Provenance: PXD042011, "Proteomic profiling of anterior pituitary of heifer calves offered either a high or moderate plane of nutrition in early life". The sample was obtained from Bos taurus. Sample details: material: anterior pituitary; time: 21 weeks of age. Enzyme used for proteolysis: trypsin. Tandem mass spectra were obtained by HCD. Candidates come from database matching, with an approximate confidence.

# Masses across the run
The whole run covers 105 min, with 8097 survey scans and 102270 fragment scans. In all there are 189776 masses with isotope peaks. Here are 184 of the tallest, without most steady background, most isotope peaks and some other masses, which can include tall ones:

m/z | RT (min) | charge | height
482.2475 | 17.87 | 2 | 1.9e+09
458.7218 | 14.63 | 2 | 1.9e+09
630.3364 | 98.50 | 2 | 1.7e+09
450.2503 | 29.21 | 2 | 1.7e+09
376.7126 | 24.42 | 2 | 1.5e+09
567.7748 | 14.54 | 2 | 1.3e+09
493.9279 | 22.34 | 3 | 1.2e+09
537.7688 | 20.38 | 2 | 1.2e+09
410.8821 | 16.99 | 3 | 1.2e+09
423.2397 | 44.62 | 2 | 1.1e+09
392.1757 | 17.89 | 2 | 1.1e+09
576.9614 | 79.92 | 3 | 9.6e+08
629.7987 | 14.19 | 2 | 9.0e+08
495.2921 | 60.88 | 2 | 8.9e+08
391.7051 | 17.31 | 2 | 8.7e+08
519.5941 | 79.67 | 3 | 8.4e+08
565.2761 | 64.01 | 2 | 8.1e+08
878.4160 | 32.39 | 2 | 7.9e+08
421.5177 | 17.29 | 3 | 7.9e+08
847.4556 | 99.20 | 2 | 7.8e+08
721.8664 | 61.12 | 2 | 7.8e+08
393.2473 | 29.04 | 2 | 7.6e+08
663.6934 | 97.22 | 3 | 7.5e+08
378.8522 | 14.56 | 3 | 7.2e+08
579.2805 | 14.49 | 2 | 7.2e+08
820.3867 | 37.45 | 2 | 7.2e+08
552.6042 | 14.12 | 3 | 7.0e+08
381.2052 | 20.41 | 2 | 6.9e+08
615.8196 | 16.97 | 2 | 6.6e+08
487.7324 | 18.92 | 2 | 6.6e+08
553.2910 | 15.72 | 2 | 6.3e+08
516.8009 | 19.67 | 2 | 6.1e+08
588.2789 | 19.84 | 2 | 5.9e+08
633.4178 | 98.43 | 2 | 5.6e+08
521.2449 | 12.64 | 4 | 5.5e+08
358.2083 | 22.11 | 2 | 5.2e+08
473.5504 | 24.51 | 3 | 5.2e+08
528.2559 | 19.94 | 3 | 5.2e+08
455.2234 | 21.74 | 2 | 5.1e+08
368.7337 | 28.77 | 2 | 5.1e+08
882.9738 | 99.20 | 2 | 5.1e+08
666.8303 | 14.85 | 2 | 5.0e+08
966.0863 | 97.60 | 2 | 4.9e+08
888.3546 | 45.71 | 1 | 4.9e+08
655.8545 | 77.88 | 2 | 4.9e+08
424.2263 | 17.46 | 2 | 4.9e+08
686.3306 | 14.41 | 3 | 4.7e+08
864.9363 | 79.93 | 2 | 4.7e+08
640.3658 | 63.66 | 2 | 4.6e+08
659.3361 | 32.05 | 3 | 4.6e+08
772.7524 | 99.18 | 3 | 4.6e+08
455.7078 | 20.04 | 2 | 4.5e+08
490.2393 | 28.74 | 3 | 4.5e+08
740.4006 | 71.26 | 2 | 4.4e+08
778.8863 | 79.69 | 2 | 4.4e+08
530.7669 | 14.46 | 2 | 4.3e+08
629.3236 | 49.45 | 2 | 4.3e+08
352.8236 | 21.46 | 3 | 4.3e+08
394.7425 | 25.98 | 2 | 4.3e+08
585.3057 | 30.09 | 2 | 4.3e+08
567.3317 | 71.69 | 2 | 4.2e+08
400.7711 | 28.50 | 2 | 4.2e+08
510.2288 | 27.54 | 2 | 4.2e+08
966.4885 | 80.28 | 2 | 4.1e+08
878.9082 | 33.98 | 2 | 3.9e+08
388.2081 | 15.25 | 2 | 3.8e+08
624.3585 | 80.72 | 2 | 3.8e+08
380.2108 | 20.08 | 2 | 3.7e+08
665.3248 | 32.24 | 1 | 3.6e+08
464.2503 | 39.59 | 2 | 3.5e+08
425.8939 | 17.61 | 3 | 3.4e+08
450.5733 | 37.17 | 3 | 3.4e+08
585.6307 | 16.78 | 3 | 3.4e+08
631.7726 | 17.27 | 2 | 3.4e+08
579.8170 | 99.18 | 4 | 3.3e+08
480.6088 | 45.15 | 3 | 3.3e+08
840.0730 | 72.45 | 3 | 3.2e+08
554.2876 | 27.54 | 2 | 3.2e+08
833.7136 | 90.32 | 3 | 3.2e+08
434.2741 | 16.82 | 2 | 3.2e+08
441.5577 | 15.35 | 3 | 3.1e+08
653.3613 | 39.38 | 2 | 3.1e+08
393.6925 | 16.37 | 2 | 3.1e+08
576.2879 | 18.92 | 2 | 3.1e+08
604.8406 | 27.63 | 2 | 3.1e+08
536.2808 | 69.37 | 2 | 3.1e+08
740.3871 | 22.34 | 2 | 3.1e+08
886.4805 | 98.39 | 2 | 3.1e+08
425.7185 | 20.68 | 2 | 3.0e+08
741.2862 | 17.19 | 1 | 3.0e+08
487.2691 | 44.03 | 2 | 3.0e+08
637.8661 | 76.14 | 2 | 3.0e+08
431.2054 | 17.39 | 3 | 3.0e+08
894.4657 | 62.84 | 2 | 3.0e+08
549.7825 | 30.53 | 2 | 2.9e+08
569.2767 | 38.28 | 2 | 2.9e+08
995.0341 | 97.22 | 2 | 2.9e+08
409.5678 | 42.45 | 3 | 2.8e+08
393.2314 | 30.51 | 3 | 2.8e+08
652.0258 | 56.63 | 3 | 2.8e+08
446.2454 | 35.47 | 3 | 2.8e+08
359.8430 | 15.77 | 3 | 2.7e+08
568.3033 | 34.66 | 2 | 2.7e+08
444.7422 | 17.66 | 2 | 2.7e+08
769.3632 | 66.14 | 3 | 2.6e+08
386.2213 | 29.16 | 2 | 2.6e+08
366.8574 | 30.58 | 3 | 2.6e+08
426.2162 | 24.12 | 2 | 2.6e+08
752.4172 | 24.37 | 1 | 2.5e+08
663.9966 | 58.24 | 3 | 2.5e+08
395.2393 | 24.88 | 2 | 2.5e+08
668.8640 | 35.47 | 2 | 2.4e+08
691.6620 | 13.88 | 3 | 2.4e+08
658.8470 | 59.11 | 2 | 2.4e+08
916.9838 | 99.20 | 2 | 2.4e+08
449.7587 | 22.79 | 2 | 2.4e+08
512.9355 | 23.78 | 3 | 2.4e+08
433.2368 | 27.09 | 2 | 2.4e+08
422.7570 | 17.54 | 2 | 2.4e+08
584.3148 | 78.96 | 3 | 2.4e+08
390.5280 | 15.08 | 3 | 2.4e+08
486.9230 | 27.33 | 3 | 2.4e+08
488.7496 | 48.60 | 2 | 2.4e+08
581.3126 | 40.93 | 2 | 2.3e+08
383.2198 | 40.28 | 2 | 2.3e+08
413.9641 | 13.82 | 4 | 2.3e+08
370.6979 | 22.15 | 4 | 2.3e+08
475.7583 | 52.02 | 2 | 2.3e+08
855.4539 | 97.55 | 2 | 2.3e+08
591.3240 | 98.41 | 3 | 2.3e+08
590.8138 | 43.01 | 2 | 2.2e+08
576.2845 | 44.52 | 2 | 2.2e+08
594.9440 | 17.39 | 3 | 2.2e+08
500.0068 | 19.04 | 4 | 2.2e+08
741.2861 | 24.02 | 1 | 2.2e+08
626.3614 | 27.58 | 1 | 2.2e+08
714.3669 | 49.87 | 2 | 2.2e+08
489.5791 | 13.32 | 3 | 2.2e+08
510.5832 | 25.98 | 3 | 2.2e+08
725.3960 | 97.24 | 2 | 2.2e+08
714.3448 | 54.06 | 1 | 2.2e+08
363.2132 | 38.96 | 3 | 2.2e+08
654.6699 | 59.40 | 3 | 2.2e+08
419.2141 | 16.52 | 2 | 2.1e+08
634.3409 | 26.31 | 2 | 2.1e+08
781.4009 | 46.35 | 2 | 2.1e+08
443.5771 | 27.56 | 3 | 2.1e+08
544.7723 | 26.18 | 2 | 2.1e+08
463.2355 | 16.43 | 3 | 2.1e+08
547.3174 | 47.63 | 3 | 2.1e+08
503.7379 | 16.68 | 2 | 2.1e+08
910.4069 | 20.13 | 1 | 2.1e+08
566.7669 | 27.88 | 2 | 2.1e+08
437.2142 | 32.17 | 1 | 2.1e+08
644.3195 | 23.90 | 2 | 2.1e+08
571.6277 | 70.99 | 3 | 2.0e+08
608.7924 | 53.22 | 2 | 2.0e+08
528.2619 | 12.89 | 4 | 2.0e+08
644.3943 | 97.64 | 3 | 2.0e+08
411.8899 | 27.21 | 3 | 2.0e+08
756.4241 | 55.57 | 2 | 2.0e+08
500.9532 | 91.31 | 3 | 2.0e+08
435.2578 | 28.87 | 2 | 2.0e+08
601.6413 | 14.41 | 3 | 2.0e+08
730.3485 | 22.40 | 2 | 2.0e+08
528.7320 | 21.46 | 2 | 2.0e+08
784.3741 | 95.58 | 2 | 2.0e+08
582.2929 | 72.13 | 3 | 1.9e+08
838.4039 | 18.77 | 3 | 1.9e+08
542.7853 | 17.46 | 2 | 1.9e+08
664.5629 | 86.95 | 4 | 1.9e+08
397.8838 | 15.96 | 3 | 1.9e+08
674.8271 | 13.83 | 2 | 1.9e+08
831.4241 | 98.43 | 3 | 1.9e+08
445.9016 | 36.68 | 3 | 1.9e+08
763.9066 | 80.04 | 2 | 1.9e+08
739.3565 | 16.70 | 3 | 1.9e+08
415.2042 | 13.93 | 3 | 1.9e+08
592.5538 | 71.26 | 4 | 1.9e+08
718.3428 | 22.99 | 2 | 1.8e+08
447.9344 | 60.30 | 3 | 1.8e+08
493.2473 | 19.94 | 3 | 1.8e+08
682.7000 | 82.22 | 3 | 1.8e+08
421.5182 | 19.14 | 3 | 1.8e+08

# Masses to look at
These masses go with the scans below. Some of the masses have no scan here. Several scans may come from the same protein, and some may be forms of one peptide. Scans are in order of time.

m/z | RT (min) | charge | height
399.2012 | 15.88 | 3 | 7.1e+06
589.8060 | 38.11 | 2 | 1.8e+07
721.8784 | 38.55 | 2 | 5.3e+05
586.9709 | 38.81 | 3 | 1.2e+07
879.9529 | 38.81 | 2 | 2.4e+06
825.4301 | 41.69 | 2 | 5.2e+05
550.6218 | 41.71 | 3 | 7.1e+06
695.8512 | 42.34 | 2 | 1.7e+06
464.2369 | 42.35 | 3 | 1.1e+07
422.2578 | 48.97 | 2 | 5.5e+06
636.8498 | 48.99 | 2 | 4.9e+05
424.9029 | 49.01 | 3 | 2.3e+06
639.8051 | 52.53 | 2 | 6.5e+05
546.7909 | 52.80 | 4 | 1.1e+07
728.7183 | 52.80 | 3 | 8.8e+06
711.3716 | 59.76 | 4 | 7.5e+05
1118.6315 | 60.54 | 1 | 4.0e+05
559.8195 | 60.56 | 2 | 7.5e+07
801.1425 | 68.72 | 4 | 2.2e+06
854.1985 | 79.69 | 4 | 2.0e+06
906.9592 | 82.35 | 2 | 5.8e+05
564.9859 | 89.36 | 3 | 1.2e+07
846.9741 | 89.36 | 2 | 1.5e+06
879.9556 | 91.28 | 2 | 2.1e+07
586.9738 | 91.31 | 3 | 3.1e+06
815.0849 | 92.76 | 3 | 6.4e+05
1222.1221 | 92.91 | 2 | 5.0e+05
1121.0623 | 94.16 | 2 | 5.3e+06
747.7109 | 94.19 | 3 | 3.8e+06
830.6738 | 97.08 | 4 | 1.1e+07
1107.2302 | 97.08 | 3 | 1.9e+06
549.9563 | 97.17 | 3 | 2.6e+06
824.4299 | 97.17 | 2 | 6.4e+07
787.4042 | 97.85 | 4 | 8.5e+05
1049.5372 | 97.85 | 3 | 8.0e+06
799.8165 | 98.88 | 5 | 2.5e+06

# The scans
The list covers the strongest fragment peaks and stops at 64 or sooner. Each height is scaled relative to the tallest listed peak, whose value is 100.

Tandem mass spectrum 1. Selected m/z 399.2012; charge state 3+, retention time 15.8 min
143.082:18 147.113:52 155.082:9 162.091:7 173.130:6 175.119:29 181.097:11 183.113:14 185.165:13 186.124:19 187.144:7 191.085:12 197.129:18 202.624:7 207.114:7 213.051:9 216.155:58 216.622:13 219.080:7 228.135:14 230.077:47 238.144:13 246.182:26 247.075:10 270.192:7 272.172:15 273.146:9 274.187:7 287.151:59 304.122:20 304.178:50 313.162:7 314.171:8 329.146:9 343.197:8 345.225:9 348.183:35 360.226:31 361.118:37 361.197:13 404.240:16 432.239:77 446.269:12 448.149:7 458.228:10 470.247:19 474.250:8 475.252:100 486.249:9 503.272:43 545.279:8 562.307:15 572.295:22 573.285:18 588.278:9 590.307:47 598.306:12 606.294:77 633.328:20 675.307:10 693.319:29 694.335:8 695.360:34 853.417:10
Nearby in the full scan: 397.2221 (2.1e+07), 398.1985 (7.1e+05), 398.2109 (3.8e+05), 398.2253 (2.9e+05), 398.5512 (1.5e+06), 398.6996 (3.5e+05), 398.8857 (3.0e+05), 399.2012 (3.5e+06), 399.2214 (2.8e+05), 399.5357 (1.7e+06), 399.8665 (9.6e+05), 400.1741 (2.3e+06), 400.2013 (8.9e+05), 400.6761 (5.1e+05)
Plausible peptides:
1. FRQASMDNVK - 99%
Protein: Collagen type VI alpha 3 chain (COL6A3, A0AAA9TAB4)
Peak assignments: 147.11 -> y(1), 191.09 -> internal-SM-CO, 216.62 -> b(3)++, 219.08 -> internal-SM, 230.08 -> internal-DN, 246.18 -> y(2), 247.08 -> internal-MD, 287.15 -> b(2)-NH3, 304.18 -> b(2), 329.15 -> internal-DNV, 343.20 -> y(3)-NH3, 360.23 -> y(3), 361.12 -> internal-MDN, 404.24 -> a(3), 432.24 -> b(3), 448.15 -> internal-SMDN, 458.23 -> y(4)-NH3, 475.25 -> y(4), 486.25 -> b(4)-NH3, 503.27 -> b(4), 572.30 -> b(5)-H2O, 573.29 -> b(5)-NH3, 588.28 -> y(5)-H2O, 590.31 -> b(5), 606.29 -> y(5), 693.32 -> y(6)

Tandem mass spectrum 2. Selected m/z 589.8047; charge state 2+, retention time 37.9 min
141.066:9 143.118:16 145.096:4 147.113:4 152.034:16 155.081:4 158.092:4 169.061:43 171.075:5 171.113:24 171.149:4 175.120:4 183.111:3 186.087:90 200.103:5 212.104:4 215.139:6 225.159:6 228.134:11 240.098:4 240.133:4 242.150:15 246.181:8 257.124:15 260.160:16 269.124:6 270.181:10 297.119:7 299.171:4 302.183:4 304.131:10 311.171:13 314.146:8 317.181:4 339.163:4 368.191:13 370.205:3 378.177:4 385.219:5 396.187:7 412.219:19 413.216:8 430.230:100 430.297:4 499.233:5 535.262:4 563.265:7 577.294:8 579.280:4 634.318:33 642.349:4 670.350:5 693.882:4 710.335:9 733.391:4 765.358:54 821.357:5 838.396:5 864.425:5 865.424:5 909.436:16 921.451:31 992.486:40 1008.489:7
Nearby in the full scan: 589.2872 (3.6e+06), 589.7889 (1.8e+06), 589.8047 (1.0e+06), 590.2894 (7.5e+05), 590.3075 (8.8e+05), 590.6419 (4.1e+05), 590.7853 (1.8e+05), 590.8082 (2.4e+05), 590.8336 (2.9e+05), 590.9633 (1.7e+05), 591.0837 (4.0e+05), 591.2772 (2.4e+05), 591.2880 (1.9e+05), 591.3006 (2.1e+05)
Plausible peptides:
1. VAVAQFSDDVK - 90%
Protein: Collagen type VI alpha 3 chain (COL6A3, A0AAA9TAB4)
Peak assignments: 143.12 -> a(2), 147.11 -> y(1), 171.11 -> b(2), 246.18 -> y(2), 270.18 -> b(3), 563.27 -> y(5), 710.34 -> y(6), 838.40 -> y(7), 909.44 -> y(8), 1008.49 -> y(9)

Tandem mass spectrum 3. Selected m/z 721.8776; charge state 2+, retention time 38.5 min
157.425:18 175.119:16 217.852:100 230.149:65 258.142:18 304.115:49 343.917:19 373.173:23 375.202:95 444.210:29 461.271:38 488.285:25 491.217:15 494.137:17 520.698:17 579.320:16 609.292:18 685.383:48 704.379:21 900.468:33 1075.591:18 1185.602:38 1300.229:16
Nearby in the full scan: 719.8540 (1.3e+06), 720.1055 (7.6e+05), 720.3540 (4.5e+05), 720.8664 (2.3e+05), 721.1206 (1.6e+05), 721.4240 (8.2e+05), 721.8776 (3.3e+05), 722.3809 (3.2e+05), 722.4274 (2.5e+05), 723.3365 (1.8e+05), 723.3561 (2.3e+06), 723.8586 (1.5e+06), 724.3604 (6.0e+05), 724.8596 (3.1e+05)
Plausible peptides:
1. [+57.0215]-SLDAVSQPAQELK - 25%
Protein: Collagen type VI alpha 3 chain (COL6A3, A0AAA9TAB4), if the peptide is right
Peak assignments: 230.15 -> a(2), 258.14 -> b(2), 373.17 -> b(3), 444.21 -> b(4), 685.38 -> y(6), 900.47 -> y(8), 1185.60 -> y(11)

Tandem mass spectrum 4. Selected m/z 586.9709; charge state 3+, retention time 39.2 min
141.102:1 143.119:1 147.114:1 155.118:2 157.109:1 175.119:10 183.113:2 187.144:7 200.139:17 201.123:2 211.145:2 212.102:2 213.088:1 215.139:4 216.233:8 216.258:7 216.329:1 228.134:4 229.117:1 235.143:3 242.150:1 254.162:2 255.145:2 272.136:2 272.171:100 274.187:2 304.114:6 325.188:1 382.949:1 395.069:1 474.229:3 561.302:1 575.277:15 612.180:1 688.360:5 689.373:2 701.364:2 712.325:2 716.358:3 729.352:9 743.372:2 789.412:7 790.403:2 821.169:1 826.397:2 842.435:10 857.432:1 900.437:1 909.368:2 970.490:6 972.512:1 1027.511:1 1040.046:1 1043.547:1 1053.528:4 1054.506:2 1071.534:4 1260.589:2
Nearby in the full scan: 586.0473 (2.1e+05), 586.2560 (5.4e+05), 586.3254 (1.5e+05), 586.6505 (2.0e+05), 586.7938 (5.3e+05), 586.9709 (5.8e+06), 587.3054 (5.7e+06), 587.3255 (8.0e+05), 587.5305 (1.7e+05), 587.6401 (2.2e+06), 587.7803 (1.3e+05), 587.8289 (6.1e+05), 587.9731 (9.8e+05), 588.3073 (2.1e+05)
Plausible peptides:
1. NIDRTELQTITSDPR - 99%
Protein: Collagen type VI alpha 3 chain (COL6A3, A0AAA9TAB4)
Peak assignments: 157.11 -> y(1)-H2O, 175.12 -> y(1), 187.14 -> internal-TI-CO, 200.14 -> a(2), 201.12 -> internal-ID-CO, 213.09 -> internal-DP, 215.14 -> internal-TI, 228.13 -> b(2), 229.12 -> internal-ID, 242.15 -> internal-LQ, 254.16 -> y(2)-H2O, 255.15 -> y(2)-NH3, 272.14 -> internal-DR, 272.17 -> y(2), 304.11 -> internal-TSD, 474.23 -> y(4), 575.28 -> y(5), 688.36 -> y(6), 712.33 -> b(6)-NH3, 729.35 -> b(6), 789.41 -> y(7), 842.44 -> b(7), 900.44 -> y(8)-NH3, 970.49 -> b(8), 1043.55 -> a(9), 1053.53 -> b(9)-H2O, 1054.51 -> b(9)-NH3, 1071.53 -> b(9)

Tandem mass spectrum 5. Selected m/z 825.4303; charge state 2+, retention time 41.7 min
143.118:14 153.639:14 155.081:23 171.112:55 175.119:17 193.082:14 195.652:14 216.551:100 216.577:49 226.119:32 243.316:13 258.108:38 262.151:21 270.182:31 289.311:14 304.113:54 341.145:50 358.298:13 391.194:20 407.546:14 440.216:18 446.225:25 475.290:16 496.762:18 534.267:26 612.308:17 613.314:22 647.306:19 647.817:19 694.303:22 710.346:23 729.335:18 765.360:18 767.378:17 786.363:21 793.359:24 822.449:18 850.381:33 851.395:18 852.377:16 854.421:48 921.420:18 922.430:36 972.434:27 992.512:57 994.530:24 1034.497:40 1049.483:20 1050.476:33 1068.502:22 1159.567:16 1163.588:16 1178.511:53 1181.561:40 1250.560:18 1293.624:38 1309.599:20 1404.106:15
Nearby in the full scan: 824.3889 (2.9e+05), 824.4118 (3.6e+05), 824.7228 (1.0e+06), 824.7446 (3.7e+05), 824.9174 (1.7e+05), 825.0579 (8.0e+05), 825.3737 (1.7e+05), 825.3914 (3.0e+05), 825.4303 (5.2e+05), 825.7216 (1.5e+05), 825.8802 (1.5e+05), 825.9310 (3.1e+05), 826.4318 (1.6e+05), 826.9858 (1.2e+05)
Compared with scan 2, this peptide measures about 471.25 Da heavier. Shared peaks include scan 2's b(2) and b(3). Moved by the same mass: scan 2's y(5) to 1034.50 (y(9) here), y(6) to 1181.56 (y(10) here).
Plausible peptides:
1. VAVAQFSDDVKVESR - 99%
Protein: Collagen type VI alpha 3 chain (COL6A3, A0AAA9TAB4)
Peak assignments: 143.12 -> a(2), 171.11 -> b(2), 175.12 -> y(1), 262.15 -> y(2), 270.18 -> b(3), 391.19 -> y(3), 767.38 -> y(14)-NH3++, 1034.50 -> y(9), 1163.59 -> y(10)-H2O, 1181.56 -> y(10)
Likely also present: RVYDC[+57.0215]VGAQEPQDVSYENTLK (3+), giving 475.29 -> y(4), 534.27 -> b(4), 850.38 -> b(7), 854.42 -> y(7), 921.42 -> b(8), 1049.48 -> b(9), 1293.62 -> y(11)

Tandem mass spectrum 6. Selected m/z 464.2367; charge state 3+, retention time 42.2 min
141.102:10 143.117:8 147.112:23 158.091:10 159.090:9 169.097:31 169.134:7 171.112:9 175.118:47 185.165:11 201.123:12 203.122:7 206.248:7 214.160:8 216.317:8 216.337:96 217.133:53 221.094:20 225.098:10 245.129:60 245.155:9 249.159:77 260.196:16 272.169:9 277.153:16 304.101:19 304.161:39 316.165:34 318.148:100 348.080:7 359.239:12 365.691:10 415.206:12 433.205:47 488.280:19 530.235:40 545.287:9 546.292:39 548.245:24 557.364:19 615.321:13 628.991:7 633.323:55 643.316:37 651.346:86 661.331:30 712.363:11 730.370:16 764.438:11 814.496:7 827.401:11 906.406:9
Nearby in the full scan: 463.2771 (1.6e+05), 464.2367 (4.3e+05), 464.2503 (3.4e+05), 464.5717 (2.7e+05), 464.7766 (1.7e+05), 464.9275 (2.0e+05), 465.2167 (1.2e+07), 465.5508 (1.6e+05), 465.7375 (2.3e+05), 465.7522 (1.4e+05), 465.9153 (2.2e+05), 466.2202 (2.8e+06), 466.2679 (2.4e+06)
Plausible peptides:
1. EFRDLPSIEER - 99%
Protein: Collagen type VI alpha 3 chain (COL6A3, A0AAA9TAB4)
Peak assignments: 158.09 -> y(1)-NH3, 175.12 -> y(1), 304.16 -> y(2), 365.69 -> y(6)++, 415.21 -> b(3)-H2O, 433.21 -> y(3), 530.24 -> b(4)-H2O, 546.29 -> y(4), 548.25 -> b(4), 615.32 -> y(5)-H2O, 633.32 -> y(5), 643.32 -> b(5)-H2O, 661.33 -> b(5), 712.36 -> y(6)-H2O, 730.37 -> y(6), 827.40 -> b(7)-H2O

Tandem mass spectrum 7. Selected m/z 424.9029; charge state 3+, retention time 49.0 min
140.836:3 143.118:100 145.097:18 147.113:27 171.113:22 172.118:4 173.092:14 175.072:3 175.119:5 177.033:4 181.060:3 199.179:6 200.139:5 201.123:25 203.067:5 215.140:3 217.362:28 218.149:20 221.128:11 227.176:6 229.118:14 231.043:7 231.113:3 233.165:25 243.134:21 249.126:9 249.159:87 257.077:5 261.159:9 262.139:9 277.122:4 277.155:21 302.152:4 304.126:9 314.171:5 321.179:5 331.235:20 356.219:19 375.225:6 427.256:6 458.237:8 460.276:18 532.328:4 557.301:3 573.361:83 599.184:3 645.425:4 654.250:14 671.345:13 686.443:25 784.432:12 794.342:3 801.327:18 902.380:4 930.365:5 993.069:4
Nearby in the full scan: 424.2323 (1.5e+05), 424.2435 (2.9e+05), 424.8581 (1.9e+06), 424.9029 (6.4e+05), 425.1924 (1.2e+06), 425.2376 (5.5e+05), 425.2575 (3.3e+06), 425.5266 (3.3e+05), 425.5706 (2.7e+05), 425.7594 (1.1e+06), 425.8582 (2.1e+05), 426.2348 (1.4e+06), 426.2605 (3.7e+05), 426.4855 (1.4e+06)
Plausible peptides:
1. VEFLLNVHSSK - 90%
Protein: Collagen type VI alpha 3 chain (COL6A3, A0AAA9TAB4)
Peak assignments: 147.11 -> y(1), 201.12 -> a(2), 229.12 -> b(2), 321.18 -> y(3), 458.24 -> y(4), 557.30 -> y(5), 671.35 -> y(6), 784.43 -> y(7)

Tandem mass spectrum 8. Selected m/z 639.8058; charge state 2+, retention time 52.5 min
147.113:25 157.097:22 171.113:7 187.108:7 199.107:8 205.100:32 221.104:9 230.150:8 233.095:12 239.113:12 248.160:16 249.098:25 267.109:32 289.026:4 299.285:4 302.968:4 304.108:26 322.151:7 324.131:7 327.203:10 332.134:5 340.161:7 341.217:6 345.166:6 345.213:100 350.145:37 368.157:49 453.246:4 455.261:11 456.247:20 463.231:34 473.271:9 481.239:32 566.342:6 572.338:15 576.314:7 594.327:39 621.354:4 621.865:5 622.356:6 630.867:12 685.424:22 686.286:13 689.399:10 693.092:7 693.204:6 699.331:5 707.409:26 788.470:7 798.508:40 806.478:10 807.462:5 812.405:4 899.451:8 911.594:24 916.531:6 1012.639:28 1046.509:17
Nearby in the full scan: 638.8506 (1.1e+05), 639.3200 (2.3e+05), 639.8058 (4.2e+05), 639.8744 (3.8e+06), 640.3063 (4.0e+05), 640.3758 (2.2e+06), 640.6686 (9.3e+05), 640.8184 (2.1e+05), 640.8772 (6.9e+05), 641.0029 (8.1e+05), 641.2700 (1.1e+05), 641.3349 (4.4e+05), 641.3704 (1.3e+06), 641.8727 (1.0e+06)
Plausible peptides:
1. TMFSLNSYSTK - 90%
Protein: Collagen type VI alpha 3 chain (COL6A3, A0AAA9TAB4)
Peak assignments: 147.11 -> y(1), 205.10 -> a(2), 230.15 -> y(2)-H2O, 233.10 -> b(2), 248.16 -> y(2), 699.33 -> y(6), 812.41 -> y(7), 899.45 -> y(8), 1046.51 -> y(9)

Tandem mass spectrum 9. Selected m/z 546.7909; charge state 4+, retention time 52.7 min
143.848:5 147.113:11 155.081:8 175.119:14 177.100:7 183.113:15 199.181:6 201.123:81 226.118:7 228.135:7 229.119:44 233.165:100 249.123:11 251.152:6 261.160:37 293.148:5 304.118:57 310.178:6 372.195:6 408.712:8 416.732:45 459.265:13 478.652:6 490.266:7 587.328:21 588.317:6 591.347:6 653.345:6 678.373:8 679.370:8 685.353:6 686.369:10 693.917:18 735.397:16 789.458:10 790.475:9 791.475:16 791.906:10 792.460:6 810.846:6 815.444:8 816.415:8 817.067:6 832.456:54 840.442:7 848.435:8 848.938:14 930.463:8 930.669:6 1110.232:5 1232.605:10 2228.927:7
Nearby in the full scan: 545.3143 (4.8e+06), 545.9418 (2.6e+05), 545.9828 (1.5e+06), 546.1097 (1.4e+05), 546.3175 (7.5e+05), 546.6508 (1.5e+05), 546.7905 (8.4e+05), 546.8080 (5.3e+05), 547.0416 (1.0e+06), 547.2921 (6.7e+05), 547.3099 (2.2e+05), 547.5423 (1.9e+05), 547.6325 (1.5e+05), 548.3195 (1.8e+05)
Plausible peptides:
1. VEFLLNVHSSKDEVQNAVR - 99%
Protein: Collagen type VI alpha 3 chain (COL6A3, A0AAA9TAB4)
Peak assignments: 175.12 -> y(1), 201.12 -> a(2), 229.12 -> b(2), 459.27 -> y(4), 587.33 -> y(5), 685.35 -> b(12)++, 791.91 -> y(14)++, 815.44 -> y(7), 848.44 -> y(15)++, 848.94 -> y(15)++ isotope, 930.46 -> y(8), 1232.61 -> y(11)

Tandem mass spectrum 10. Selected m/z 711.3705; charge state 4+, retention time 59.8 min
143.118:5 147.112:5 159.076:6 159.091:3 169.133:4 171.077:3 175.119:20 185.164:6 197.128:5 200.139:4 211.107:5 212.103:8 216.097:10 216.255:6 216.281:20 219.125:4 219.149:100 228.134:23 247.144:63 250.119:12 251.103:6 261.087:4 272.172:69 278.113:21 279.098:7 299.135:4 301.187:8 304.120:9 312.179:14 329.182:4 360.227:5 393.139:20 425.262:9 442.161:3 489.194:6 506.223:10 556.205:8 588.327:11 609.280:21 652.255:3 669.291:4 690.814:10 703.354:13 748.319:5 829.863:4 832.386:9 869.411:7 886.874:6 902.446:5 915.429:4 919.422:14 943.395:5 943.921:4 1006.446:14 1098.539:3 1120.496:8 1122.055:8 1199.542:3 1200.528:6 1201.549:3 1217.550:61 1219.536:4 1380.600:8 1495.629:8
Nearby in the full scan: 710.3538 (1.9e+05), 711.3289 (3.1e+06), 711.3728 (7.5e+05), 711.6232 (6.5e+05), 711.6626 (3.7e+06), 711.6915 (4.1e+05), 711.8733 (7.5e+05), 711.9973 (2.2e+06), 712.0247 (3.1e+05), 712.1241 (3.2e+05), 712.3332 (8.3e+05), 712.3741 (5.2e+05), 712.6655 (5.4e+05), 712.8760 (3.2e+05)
Plausible peptides:
1. SAGIASLGVGDRNIDRTELQTITSDPR - 60%
Protein: Collagen type VI alpha 3 chain (COL6A3, A0AAA9TAB4), if the peptide is right
Peak assignments: 159.08 -> b(2), 175.12 -> y(1), 216.10 -> b(3), 272.17 -> y(2), 301.19 -> a(4), 329.18 -> b(4)

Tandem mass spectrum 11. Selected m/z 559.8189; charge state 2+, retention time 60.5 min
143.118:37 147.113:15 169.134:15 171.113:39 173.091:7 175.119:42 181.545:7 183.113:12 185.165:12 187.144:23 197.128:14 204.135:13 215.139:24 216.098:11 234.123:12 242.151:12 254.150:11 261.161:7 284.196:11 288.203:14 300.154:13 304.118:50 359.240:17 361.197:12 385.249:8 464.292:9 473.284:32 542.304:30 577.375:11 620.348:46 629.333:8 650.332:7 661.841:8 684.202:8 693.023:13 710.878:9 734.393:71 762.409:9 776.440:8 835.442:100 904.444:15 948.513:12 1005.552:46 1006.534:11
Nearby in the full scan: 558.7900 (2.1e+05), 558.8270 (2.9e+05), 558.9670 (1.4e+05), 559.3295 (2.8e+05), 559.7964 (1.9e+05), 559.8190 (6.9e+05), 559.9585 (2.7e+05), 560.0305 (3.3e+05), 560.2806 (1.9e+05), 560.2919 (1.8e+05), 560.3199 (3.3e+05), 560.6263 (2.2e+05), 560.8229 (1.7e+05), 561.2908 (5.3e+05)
Plausible peptides:
1. LGLTNFNAIR - 99%
Protein: Collagen type VI alpha 3 chain (COL6A3, A0AAA9TAB4)
Peak assignments: 143.12 -> a(2), 171.11 -> b(2), 175.12 -> y(1), 187.14 -> internal-LT-CO, 197.13 -> internal-LT-H2O, 215.14 -> internal-LT, 216.10 -> internal-TN, 284.20 -> b(3), 288.20 -> y(2), 359.24 -> y(3), 385.25 -> b(4), 473.28 -> y(4), 620.35 -> y(5), 629.33 -> b(6)-NH3, 734.39 -> y(6), 835.44 -> y(7), 1005.55 -> y(9)

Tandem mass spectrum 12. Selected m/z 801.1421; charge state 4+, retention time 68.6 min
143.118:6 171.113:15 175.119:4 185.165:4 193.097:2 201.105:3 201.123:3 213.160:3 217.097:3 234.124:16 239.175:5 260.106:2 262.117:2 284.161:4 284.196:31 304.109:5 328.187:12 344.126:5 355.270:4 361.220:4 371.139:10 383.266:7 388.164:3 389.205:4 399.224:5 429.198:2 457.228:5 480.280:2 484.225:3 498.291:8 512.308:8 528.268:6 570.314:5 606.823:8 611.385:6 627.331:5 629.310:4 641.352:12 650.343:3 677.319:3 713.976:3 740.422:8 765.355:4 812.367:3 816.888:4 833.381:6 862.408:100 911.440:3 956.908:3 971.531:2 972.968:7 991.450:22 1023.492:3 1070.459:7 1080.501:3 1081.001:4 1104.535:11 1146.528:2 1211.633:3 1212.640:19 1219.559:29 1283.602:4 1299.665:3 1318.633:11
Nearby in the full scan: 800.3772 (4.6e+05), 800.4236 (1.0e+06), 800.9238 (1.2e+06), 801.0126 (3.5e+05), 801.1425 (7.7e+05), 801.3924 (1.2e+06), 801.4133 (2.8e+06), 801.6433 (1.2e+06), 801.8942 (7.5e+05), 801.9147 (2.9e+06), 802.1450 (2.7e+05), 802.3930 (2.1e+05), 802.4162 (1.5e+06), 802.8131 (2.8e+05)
Plausible peptides:
1. QMQLQGGSVLNTGAALSYVHANHFTEAGGSR - 90%
Protein: Collagen type VI alpha 3 chain (COL6A3, A0AAA9TAB4)
Peak assignments: 175.12 -> y(1), 260.11 -> b(2), 371.14 -> b(3)-NH3, 388.16 -> b(3), 484.23 -> b(4)-NH3, 629.31 -> b(5), 677.32 -> y(7), 812.37 -> b(8)-H2O, 816.89 -> y(15)++, 911.44 -> b(9)-H2O, 972.97 -> y(19)++, 1023.49 -> y(20)++, 1080.50 -> y(21)++, 1081.00 -> y(21)++ isotope, 1146.53 -> y(11)
Likely also present: AVLVDLEPGTMDSVR (2+), giving 171.11 -> b(2), 284.20 -> b(3), 361.22 -> y(3), 383.27 -> b(4), 498.29 -> b(5), 740.42 -> b(7), 765.36 -> y(7), 862.41 -> y(8), 991.45 -> y(9), 1104.54 -> y(10), 1219.56 -> y(11), 1318.63 -> y(12)

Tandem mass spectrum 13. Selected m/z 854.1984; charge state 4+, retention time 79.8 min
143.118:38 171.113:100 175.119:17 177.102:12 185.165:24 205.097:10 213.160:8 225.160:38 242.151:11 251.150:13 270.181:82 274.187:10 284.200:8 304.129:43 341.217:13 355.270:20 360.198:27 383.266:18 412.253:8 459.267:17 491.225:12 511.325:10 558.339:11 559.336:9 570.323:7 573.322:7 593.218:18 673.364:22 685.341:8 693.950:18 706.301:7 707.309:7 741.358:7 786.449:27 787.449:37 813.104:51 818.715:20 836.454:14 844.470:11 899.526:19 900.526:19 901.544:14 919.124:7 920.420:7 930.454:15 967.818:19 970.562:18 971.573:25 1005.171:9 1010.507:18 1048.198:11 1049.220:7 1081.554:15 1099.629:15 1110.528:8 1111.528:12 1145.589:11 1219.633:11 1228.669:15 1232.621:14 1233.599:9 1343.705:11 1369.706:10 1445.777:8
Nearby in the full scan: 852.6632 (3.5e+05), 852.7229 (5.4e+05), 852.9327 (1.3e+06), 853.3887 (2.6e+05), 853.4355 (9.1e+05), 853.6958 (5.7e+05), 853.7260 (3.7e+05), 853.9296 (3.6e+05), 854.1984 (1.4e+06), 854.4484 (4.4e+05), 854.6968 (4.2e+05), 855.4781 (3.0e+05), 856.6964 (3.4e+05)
Plausible peptides:
1. VAVIQFSDDPRVEFLLNVHSSKDEVQNAVR with an M+2 precursor - 90%
Protein: Collagen type VI alpha 3 chain (COL6A3, A0AAA9TAB4)
Peak assignments: 143.12 -> a(2), 171.11 -> b(2), 175.12 -> y(1), 185.17 -> internal-VI-CO, 213.16 -> internal-VI, 242.15 -> internal-IQ, 270.18 -> b(3), 274.19 -> y(2), 341.22 -> internal-VIQ, 355.27 -> a(4), 383.27 -> b(4), 412.25 -> internal-AVIQ, 459.27 -> y(4), 511.33 -> b(5), 685.34 -> y(12)++, 813.10 -> y(21)+++, 930.45 -> y(8), 967.82 -> y(25)+++, 1010.51 -> y(26)+++, 1048.20 -> y(27)+++, 1145.59 -> y(10), 1232.62 -> y(11)

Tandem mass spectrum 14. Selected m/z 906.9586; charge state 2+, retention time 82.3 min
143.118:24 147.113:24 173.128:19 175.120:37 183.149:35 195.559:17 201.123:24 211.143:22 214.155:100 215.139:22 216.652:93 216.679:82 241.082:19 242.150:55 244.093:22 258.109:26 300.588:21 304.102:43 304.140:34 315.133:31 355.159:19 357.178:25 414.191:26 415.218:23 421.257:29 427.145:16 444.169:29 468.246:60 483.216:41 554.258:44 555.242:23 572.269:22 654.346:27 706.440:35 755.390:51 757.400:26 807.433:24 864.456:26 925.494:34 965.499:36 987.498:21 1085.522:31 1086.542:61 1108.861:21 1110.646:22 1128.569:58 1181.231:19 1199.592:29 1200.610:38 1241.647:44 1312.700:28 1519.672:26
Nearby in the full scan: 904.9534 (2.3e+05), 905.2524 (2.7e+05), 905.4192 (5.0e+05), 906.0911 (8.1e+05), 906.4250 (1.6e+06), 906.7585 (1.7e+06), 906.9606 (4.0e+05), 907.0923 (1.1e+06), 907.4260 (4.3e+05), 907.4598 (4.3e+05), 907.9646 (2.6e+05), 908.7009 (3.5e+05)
Plausible peptides:
1. [+57.0215]-ALDGSALYTGSALDFVR - 70%
Protein: Collagen type VI alpha 3 chain (COL6A3, A0AAA9TAB4), if the peptide is right
Peak assignments: 175.12 -> y(1), 214.16 -> a(2), 242.15 -> b(2), 357.18 -> b(3), 414.19 -> b(4), 421.26 -> y(3), 483.22 -> b(5)-H2O, 554.26 -> b(6)-H2O, 572.27 -> b(6), 807.43 -> y(7), 864.46 -> y(8), 965.50 -> y(9), 1128.57 -> y(10), 1241.65 -> y(11), 1312.70 -> y(12)

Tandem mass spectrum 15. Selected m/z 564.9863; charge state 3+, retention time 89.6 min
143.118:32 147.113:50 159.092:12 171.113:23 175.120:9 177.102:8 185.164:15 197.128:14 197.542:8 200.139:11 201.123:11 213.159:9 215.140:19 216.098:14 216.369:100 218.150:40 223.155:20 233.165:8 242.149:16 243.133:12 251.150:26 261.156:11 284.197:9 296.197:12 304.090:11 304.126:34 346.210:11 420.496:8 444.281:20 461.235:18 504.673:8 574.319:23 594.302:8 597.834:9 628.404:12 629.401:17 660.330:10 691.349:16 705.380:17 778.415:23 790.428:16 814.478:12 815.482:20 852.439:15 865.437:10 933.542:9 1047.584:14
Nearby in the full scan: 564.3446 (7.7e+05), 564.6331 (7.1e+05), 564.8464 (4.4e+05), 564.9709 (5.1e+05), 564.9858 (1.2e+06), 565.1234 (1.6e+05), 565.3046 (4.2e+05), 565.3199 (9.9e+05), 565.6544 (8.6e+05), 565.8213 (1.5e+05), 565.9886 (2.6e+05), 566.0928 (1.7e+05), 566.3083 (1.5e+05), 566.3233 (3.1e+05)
Compared with scan 11, the neutral mass is about 574.31 Da heavier. Recurring here: that scan's b(2) and b(3). Shifted by that mass: that scan's y(3) to 933.54 (y(8) here), y(4) to 1047.58 (y(9) here).
Plausible peptides:
1. LGLTNFNAIRDFIAK - 99%
Protein: Collagen type VI alpha 3 chain (COL6A3, A0AAA9TAB4)
Peak assignments: 143.12 -> a(2), 147.11 -> y(1), 171.11 -> b(2), 200.14 -> y(2)-H2O, 201.12 -> y(2)-NH3, 218.15 -> y(2), 284.20 -> b(3), 597.83 -> y(10)++, 705.38 -> y(12)++, 790.43 -> y(14)++, 933.54 -> y(8), 1047.58 -> y(9)

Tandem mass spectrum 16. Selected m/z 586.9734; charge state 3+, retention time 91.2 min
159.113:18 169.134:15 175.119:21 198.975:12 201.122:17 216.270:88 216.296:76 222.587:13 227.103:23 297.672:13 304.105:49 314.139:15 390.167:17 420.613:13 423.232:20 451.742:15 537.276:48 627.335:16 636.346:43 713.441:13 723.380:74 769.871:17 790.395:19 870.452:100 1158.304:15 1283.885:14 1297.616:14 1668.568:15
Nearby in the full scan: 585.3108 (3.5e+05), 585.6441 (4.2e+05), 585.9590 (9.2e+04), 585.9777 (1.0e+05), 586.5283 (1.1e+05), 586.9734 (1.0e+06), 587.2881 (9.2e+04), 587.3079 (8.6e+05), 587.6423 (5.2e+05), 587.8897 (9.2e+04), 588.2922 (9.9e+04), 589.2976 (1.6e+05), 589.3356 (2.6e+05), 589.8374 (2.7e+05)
Plausible peptides:
1. ISLSPEYVFSVNTFR - 99%
Protein: Collagen type VI alpha 3 chain (COL6A3, A0AAA9TAB4)
Peak assignments: 175.12 -> y(1), 201.12 -> b(2), 227.10 -> internal-PE, 390.17 -> internal-PEY, 423.23 -> y(3), 537.28 -> y(4), 627.34 -> b(6), 636.35 -> y(5), 723.38 -> y(6), 790.40 -> b(7), 870.45 -> y(7)

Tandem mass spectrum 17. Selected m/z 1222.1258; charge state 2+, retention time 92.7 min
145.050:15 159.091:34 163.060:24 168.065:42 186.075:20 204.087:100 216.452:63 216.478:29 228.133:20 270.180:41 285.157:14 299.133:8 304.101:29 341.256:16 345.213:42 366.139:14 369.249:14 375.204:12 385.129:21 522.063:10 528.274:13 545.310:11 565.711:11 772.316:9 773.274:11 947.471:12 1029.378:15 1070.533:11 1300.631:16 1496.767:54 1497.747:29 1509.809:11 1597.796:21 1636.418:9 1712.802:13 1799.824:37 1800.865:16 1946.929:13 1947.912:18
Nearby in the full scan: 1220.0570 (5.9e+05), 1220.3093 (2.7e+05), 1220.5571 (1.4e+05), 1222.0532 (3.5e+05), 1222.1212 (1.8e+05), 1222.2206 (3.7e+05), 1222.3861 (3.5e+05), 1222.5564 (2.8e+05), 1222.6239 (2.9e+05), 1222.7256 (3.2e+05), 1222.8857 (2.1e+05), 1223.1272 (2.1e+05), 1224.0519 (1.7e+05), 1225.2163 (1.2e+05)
Plausible peptides:
1. VGLVQFSDTPVTEFSLNTYPTK - 90%
Protein: Collagen type VI alpha 3 chain (COL6A3, A0AAA9TAB4)
Peak assignments: 270.18 -> b(3), 341.26 -> a(4), 345.21 -> y(3), 369.25 -> b(4), 947.47 -> b(9), 1070.53 -> y(9), 1300.63 -> y(11), 1496.77 -> y(13), 1597.80 -> y(14), 1946.93 -> y(17)

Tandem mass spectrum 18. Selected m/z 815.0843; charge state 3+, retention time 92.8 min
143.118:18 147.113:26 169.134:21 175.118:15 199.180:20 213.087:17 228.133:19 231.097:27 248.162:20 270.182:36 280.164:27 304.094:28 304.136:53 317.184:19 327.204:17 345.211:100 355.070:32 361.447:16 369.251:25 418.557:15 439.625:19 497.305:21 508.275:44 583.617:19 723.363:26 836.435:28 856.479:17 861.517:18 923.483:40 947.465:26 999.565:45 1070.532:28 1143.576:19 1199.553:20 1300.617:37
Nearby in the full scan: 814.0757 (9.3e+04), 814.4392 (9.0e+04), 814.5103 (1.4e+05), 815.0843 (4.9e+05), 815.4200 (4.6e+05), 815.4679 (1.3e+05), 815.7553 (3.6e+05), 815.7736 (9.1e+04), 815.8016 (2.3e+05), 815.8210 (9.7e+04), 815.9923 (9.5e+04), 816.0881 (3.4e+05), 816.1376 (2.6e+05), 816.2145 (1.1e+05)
Same neutral mass as scan 17, in a different charge state and at about the same time. Recurring here: scan 17's b(3), b(4), b(9), y(3), y(9) and y(11).
Plausible peptides:
1. VGLVQFSDTPVTEFSLNTYPTK - 99%
Protein: Collagen type VI alpha 3 chain (COL6A3, A0AAA9TAB4)
Peak assignments: 147.11 -> y(1), 213.09 -> internal-TE-H2O, 228.13 -> internal-VQ, 231.10 -> internal-TE, 248.16 -> y(2), 270.18 -> b(3), 327.20 -> y(3)-H2O, 345.21 -> y(3), 369.25 -> b(4), 497.31 -> b(5), 508.28 -> y(4), 723.36 -> y(6), 836.44 -> y(7), 923.48 -> y(8), 947.47 -> b(9), 1070.53 -> y(9), 1143.58 -> b(11), 1300.62 -> y(11)

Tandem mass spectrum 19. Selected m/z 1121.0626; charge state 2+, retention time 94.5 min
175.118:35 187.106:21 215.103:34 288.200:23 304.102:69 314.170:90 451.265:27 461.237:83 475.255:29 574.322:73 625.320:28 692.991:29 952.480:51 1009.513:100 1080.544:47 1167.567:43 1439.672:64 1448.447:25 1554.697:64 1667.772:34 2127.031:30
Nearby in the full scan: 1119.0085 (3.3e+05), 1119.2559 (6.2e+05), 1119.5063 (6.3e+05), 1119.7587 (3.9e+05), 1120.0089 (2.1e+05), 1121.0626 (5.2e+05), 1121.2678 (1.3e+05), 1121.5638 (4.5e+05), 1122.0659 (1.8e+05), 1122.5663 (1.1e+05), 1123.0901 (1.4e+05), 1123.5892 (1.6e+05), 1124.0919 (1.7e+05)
Plausible peptides:
1. DVVFLIDGSQSAGPEFQYIR - 99%
Protein: Collagen type VI alpha 3 chain (COL6A3, A0AAA9TAB4)
Peak assignments: 175.12 -> y(1), 187.11 -> a(2), 215.10 -> b(2), 288.20 -> y(2), 314.17 -> b(3), 451.27 -> y(3), 461.24 -> b(4), 574.32 -> b(5), 952.48 -> y(7), 1009.51 -> y(8), 1080.54 -> y(9), 1167.57 -> y(10), 1439.67 -> y(13), 1554.70 -> y(14), 1667.77 -> y(15)

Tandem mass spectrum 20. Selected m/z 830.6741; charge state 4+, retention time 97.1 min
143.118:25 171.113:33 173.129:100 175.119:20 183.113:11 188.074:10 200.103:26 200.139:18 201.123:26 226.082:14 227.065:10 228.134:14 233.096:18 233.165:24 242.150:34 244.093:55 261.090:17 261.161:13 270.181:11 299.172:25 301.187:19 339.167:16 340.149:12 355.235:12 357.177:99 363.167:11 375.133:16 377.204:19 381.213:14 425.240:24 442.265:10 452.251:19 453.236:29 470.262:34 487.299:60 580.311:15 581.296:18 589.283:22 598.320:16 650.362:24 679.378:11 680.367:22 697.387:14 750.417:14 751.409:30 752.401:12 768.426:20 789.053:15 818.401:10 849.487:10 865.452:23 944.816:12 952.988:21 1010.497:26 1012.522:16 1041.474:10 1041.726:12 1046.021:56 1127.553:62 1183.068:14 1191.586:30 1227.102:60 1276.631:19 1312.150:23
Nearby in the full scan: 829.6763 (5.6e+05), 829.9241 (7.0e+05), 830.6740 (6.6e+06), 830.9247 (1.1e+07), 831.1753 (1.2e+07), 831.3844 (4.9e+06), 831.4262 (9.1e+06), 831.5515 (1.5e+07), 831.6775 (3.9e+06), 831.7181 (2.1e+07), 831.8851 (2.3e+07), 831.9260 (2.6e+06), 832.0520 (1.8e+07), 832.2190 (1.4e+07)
Plausible peptides:
1. QDLIQVAVAQYADTVRPEFYFNTYPSKR - 99%
Protein: Collagen type VI alpha 3 chain (COL6A3, A0AAA9TAB4)
Peak assignments: 143.12 -> internal-VA-CO, 171.11 -> internal-VA, 173.13 -> internal-TV-CO, 175.12 -> y(1), 183.11 -> internal-TV-H2O, 200.10 -> internal-AQ, 200.14 -> internal-QV-CO, 201.12 -> internal-TV, 226.08 -> b(2)-H2O, 227.07 -> b(2)-NH3, 228.13 -> internal-QV, 242.15 -> internal-IQ, 244.09 -> b(2), 270.18 -> internal-VAV, 299.17 -> internal-QVA, 339.17 -> b(3)-H2O, 340.15 -> b(3)-NH3, 355.24 -> internal-LIQ, 357.18 -> b(3), 363.17 -> internal-AQY, 442.27 -> a(4), 452.25 -> b(4)-H2O, 453.24 -> b(4)-NH3, 470.26 -> b(4), 487.30 -> y(4), 580.31 -> b(5)-H2O, 581.30 -> b(5)-NH3, 598.32 -> b(5), 650.36 -> y(5), 679.38 -> b(6)-H2O, 680.37 -> b(6)-NH3, 697.39 -> b(6), 750.42 -> b(7)-H2O, 751.41 -> y(6), 768.43 -> b(7), 818.40 -> y(20)+++, 849.49 -> b(8)-H2O, 865.45 -> y(7), 952.99 -> y(15)++, 1010.50 -> y(16)++, 1012.52 -> y(8), 1046.02 -> y(17)++, 1127.55 -> y(18)++, 1183.07 -> y(19)-NH3++, 1191.59 -> y(19)++, 1227.10 -> y(20)++, 1276.63 -> y(21)++, 1312.15 -> y(22)++

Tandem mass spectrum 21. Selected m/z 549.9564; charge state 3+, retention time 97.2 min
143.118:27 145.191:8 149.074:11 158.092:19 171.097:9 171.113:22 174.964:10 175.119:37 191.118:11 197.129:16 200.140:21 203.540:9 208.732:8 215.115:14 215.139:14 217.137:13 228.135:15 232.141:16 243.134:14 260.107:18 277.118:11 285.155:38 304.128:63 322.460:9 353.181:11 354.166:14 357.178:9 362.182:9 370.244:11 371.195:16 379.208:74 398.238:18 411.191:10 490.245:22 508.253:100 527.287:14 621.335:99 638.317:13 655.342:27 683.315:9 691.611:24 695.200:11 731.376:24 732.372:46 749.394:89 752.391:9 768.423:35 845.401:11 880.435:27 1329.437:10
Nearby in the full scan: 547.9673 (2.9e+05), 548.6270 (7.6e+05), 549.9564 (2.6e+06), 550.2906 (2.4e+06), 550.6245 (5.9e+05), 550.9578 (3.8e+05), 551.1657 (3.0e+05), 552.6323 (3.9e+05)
Plausible peptides:
1. VANLEQLMQLEFGR - 99%
Protein: Collagen type VI alpha 3 chain (COL6A3, A0AAA9TAB4)
Peak assignments: 143.12 -> a(2), 158.09 -> y(1)-NH3, 171.11 -> b(2), 175.12 -> y(1), 200.14 -> internal-NL-CO, 215.12 -> y(2)-NH3, 215.14 -> internal-LE-CO, 228.14 -> internal-NL, 232.14 -> y(2), 243.13 -> internal-LE, 260.11 -> internal-MQ, 277.12 -> internal-EF, 285.16 -> b(3), 353.18 -> internal-LEQ-H2O, 357.18 -> internal-NLE, 362.18 -> y(3)-NH3, 370.24 -> a(4), 371.20 -> internal-LEQ, 379.21 -> y(3), 398.24 -> b(4), 490.25 -> y(4)-H2O, 508.25 -> y(4), 527.29 -> b(5), 621.34 -> y(5), 638.32 -> b(6)-NH3, 655.34 -> b(6), 731.38 -> y(6)-H2O, 732.37 -> y(6)-NH3, 749.39 -> y(6), 768.42 -> b(7), 880.44 -> y(7)

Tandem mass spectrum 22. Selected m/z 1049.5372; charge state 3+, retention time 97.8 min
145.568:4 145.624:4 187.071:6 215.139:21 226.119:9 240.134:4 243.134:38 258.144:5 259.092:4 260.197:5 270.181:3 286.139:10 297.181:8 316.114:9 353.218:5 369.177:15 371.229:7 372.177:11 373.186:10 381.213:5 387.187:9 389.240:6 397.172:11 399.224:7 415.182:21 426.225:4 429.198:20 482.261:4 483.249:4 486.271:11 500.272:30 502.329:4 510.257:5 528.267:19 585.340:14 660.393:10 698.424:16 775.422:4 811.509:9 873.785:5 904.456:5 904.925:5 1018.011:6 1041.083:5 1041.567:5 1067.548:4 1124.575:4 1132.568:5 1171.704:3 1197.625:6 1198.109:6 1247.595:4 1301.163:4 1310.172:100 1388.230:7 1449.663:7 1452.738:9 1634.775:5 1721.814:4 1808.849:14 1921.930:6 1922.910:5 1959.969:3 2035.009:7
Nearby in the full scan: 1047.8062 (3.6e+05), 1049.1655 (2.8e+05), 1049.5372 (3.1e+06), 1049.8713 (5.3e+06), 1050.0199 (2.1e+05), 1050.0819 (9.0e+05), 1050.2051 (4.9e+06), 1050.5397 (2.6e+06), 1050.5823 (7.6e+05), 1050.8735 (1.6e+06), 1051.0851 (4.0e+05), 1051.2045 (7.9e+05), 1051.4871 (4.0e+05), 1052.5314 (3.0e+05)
Plausible peptides:
1. IEEGVPQFLVLISSGKSDDEVEDSAIELK - 99%
Protein: Collagen type VI alpha 3 chain (COL6A3, A0AAA9TAB4)
Peak assignments: 187.07 -> internal-EG, 215.14 -> a(2), 226.12 -> internal-PQ, 243.13 -> b(2), 259.09 -> internal-EE, 260.20 -> y(2), 286.14 -> internal-EGV, 316.11 -> internal-EEG, 371.23 -> y(3)-H2O, 372.18 -> b(3), 373.19 -> internal-PQF, 387.19 -> internal-DSAI, 389.24 -> y(3), 415.18 -> internal-EEGV, 429.20 -> b(4), 486.27 -> internal-PQFL, 500.27 -> a(5), 502.33 -> y(4), 510.26 -> b(5)-H2O, 528.27 -> b(5), 585.34 -> internal-PQFLV, 660.39 -> y(6), 698.42 -> internal-PQFLVL, 775.42 -> y(7), 904.46 -> y(8), 904.93 -> y(17)++, 1018.01 -> y(19)++, 1067.55 -> y(20)++, 1132.57 -> y(10), 1197.63 -> y(22)++, 1247.60 -> y(11), 1301.16 -> y(24)-H2O++, 1310.17 -> y(24)++, 1388.23 -> y(26)++, 1449.66 -> y(13), 1452.74 -> y(27)++, 1634.78 -> y(15), 1721.81 -> y(16), 1808.85 -> y(17), 1921.93 -> y(18), 2035.01 -> y(19)

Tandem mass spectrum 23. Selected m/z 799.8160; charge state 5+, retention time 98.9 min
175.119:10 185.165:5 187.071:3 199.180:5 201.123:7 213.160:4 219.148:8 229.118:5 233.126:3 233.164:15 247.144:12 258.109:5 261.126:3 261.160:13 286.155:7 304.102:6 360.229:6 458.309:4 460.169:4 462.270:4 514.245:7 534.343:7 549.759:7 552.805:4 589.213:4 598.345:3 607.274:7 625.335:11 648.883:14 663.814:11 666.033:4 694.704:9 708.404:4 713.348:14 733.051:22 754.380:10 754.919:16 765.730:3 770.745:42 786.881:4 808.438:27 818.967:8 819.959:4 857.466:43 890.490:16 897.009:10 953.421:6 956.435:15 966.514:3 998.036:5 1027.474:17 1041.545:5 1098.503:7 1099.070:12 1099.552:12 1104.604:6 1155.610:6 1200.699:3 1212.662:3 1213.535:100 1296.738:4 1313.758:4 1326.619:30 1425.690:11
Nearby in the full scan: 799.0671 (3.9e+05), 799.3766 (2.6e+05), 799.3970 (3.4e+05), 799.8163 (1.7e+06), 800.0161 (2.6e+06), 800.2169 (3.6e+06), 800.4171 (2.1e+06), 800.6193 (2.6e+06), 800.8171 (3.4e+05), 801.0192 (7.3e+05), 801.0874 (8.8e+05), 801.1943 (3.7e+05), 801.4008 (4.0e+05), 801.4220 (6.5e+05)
Plausible peptides:
1. PYPPAVESDAADIVFLIDSSDGVKPDGIAHIRDFVIR - 45%
2. YPPPAVESDAADIVFLIDSSDGVKPDGIAHIRDFVIR - 30%
The order of two neighbouring residues is in doubt.
Peak assignments (top candidate): 175.12 -> y(1), 185.17 -> internal-IV-CO, 187.07 -> internal-DA, 201.12 -> internal-VE-CO, 213.16 -> internal-IV, 219.15 -> internal-VF-CO, 229.12 -> internal-VE, 233.13 -> a(2), 233.16 -> internal-FL-CO, 247.14 -> internal-VF, 258.11 -> internal-DAA, 261.13 -> b(2), 261.16 -> internal-FL, 360.23 -> internal-IVF, 534.34 -> y(4), 598.35 -> y(16)+++, 625.34 -> b(6), 648.88 -> y(11)++, 694.70 -> y(19)+++, 733.05 -> y(20)+++, 754.38 -> b(7), 754.92 -> y(13)++, 770.75 -> y(21)+++, 808.44 -> y(22)+++, 818.97 -> y(14)++, 857.47 -> y(23)+++, 890.49 -> y(24)+++, 897.01 -> y(16)++, 956.44 -> b(9), 966.51 -> y(26)+++, 998.04 -> y(18)++, 1027.47 -> b(10), 1041.55 -> y(19)++, 1098.50 -> b(11), 1099.07 -> y(20)++, 1155.61 -> y(21)++, 1213.54 -> b(12), 1296.74 -> y(11), 1326.62 -> b(13), 1425.69 -> b(14)

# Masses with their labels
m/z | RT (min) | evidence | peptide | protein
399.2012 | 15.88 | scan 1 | FRQASMDNVK | COL6A3
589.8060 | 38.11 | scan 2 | VAVAQFSDDVK | COL6A3
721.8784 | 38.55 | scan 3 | [+57.0215]-SLDAVSQPAQELK (only a guess) | COL6A3, if the peptide is right
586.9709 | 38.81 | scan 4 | NIDRTELQTITSDPR | COL6A3
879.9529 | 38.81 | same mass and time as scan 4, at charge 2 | NIDRTELQTITSDPR | COL6A3
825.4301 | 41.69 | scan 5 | VAVAQFSDDVKVESR | COL6A3
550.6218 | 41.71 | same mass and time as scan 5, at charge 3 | VAVAQFSDDVKVESR | COL6A3
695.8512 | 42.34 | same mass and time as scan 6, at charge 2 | EFRDLPSIEER | COL6A3
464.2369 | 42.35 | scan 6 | EFRDLPSIEER | COL6A3
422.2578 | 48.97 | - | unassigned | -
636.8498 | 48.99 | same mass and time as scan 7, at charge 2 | VEFLLNVHSSK | COL6A3
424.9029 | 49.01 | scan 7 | VEFLLNVHSSK | COL6A3
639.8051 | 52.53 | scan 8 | TMFSLNSYSTK | COL6A3
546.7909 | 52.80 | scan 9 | VEFLLNVHSSKDEVQNAVR | COL6A3
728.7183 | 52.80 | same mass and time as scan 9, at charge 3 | VEFLLNVHSSKDEVQNAVR | COL6A3
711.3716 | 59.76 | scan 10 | SAGIASLGVGDRNIDRTELQTITSDPR (uncertain) | COL6A3, if the peptide is right
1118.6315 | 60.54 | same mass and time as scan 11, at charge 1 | LGLTNFNAIR | COL6A3
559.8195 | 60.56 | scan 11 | LGLTNFNAIR | COL6A3
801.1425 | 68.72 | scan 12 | QMQLQGGSVLNTGAALSYVHANHFTEAGGSR | COL6A3
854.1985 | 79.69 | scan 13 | VAVIQFSDDPRVEFLLNVHSSKDEVQNAVR with an M+2 precursor | COL6A3
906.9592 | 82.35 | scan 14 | [+57.0215]-ALDGSALYTGSALDFVR (uncertain) | COL6A3, if the peptide is right
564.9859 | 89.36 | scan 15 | LGLTNFNAIRDFIAK | COL6A3
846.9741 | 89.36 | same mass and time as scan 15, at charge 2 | LGLTNFNAIRDFIAK | COL6A3
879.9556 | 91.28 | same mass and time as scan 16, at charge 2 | ISLSPEYVFSVNTFR | COL6A3
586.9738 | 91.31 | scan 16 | ISLSPEYVFSVNTFR | COL6A3
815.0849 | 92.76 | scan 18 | VGLVQFSDTPVTEFSLNTYPTK | COL6A3
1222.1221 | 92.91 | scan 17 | VGLVQFSDTPVTEFSLNTYPTK | COL6A3
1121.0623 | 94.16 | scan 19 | DVVFLIDGSQSAGPEFQYIR | COL6A3
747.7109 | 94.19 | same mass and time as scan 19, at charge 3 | DVVFLIDGSQSAGPEFQYIR | COL6A3
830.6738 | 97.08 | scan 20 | QDLIQVAVAQYADTVRPEFYFNTYPSKR | COL6A3
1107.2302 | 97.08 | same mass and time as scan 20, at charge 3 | QDLIQVAVAQYADTVRPEFYFNTYPSKR | COL6A3
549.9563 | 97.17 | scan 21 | VANLEQLMQLEFGR | COL6A3
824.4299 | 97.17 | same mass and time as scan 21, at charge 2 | VANLEQLMQLEFGR | COL6A3
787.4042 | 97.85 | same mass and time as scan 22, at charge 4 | IEEGVPQFLVLISSGKSDDEVEDSAIELK | COL6A3
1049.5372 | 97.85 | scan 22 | IEEGVPQFLVLISSGKSDDEVEDSAIELK | COL6A3
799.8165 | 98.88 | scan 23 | PYPPAVESDAADIVFLIDSSDGVKPDGIAHIRDFVIR (only a guess) | -

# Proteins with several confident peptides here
- Scans 1, 2, 4, 5, 6, 7, 8, 9, 11, 12, 13, 15, 16, 17, 18, 19, 20, 21 and 22: 18 peptides of Collagen type VI alpha 3 chain (COL6A3, A0AAA9TAB4). These scans cover residues 121-131, 285-299, 308-335, 507-528, 537-567, 704-718, 1062-1081, 1100-1129, 1161-1189, 1210-1224, 1406-1420, 1427-1437, 1766-1775 and 1814-1827 of its 3061 residues. Scans 3, 10 and 14 may belong here too.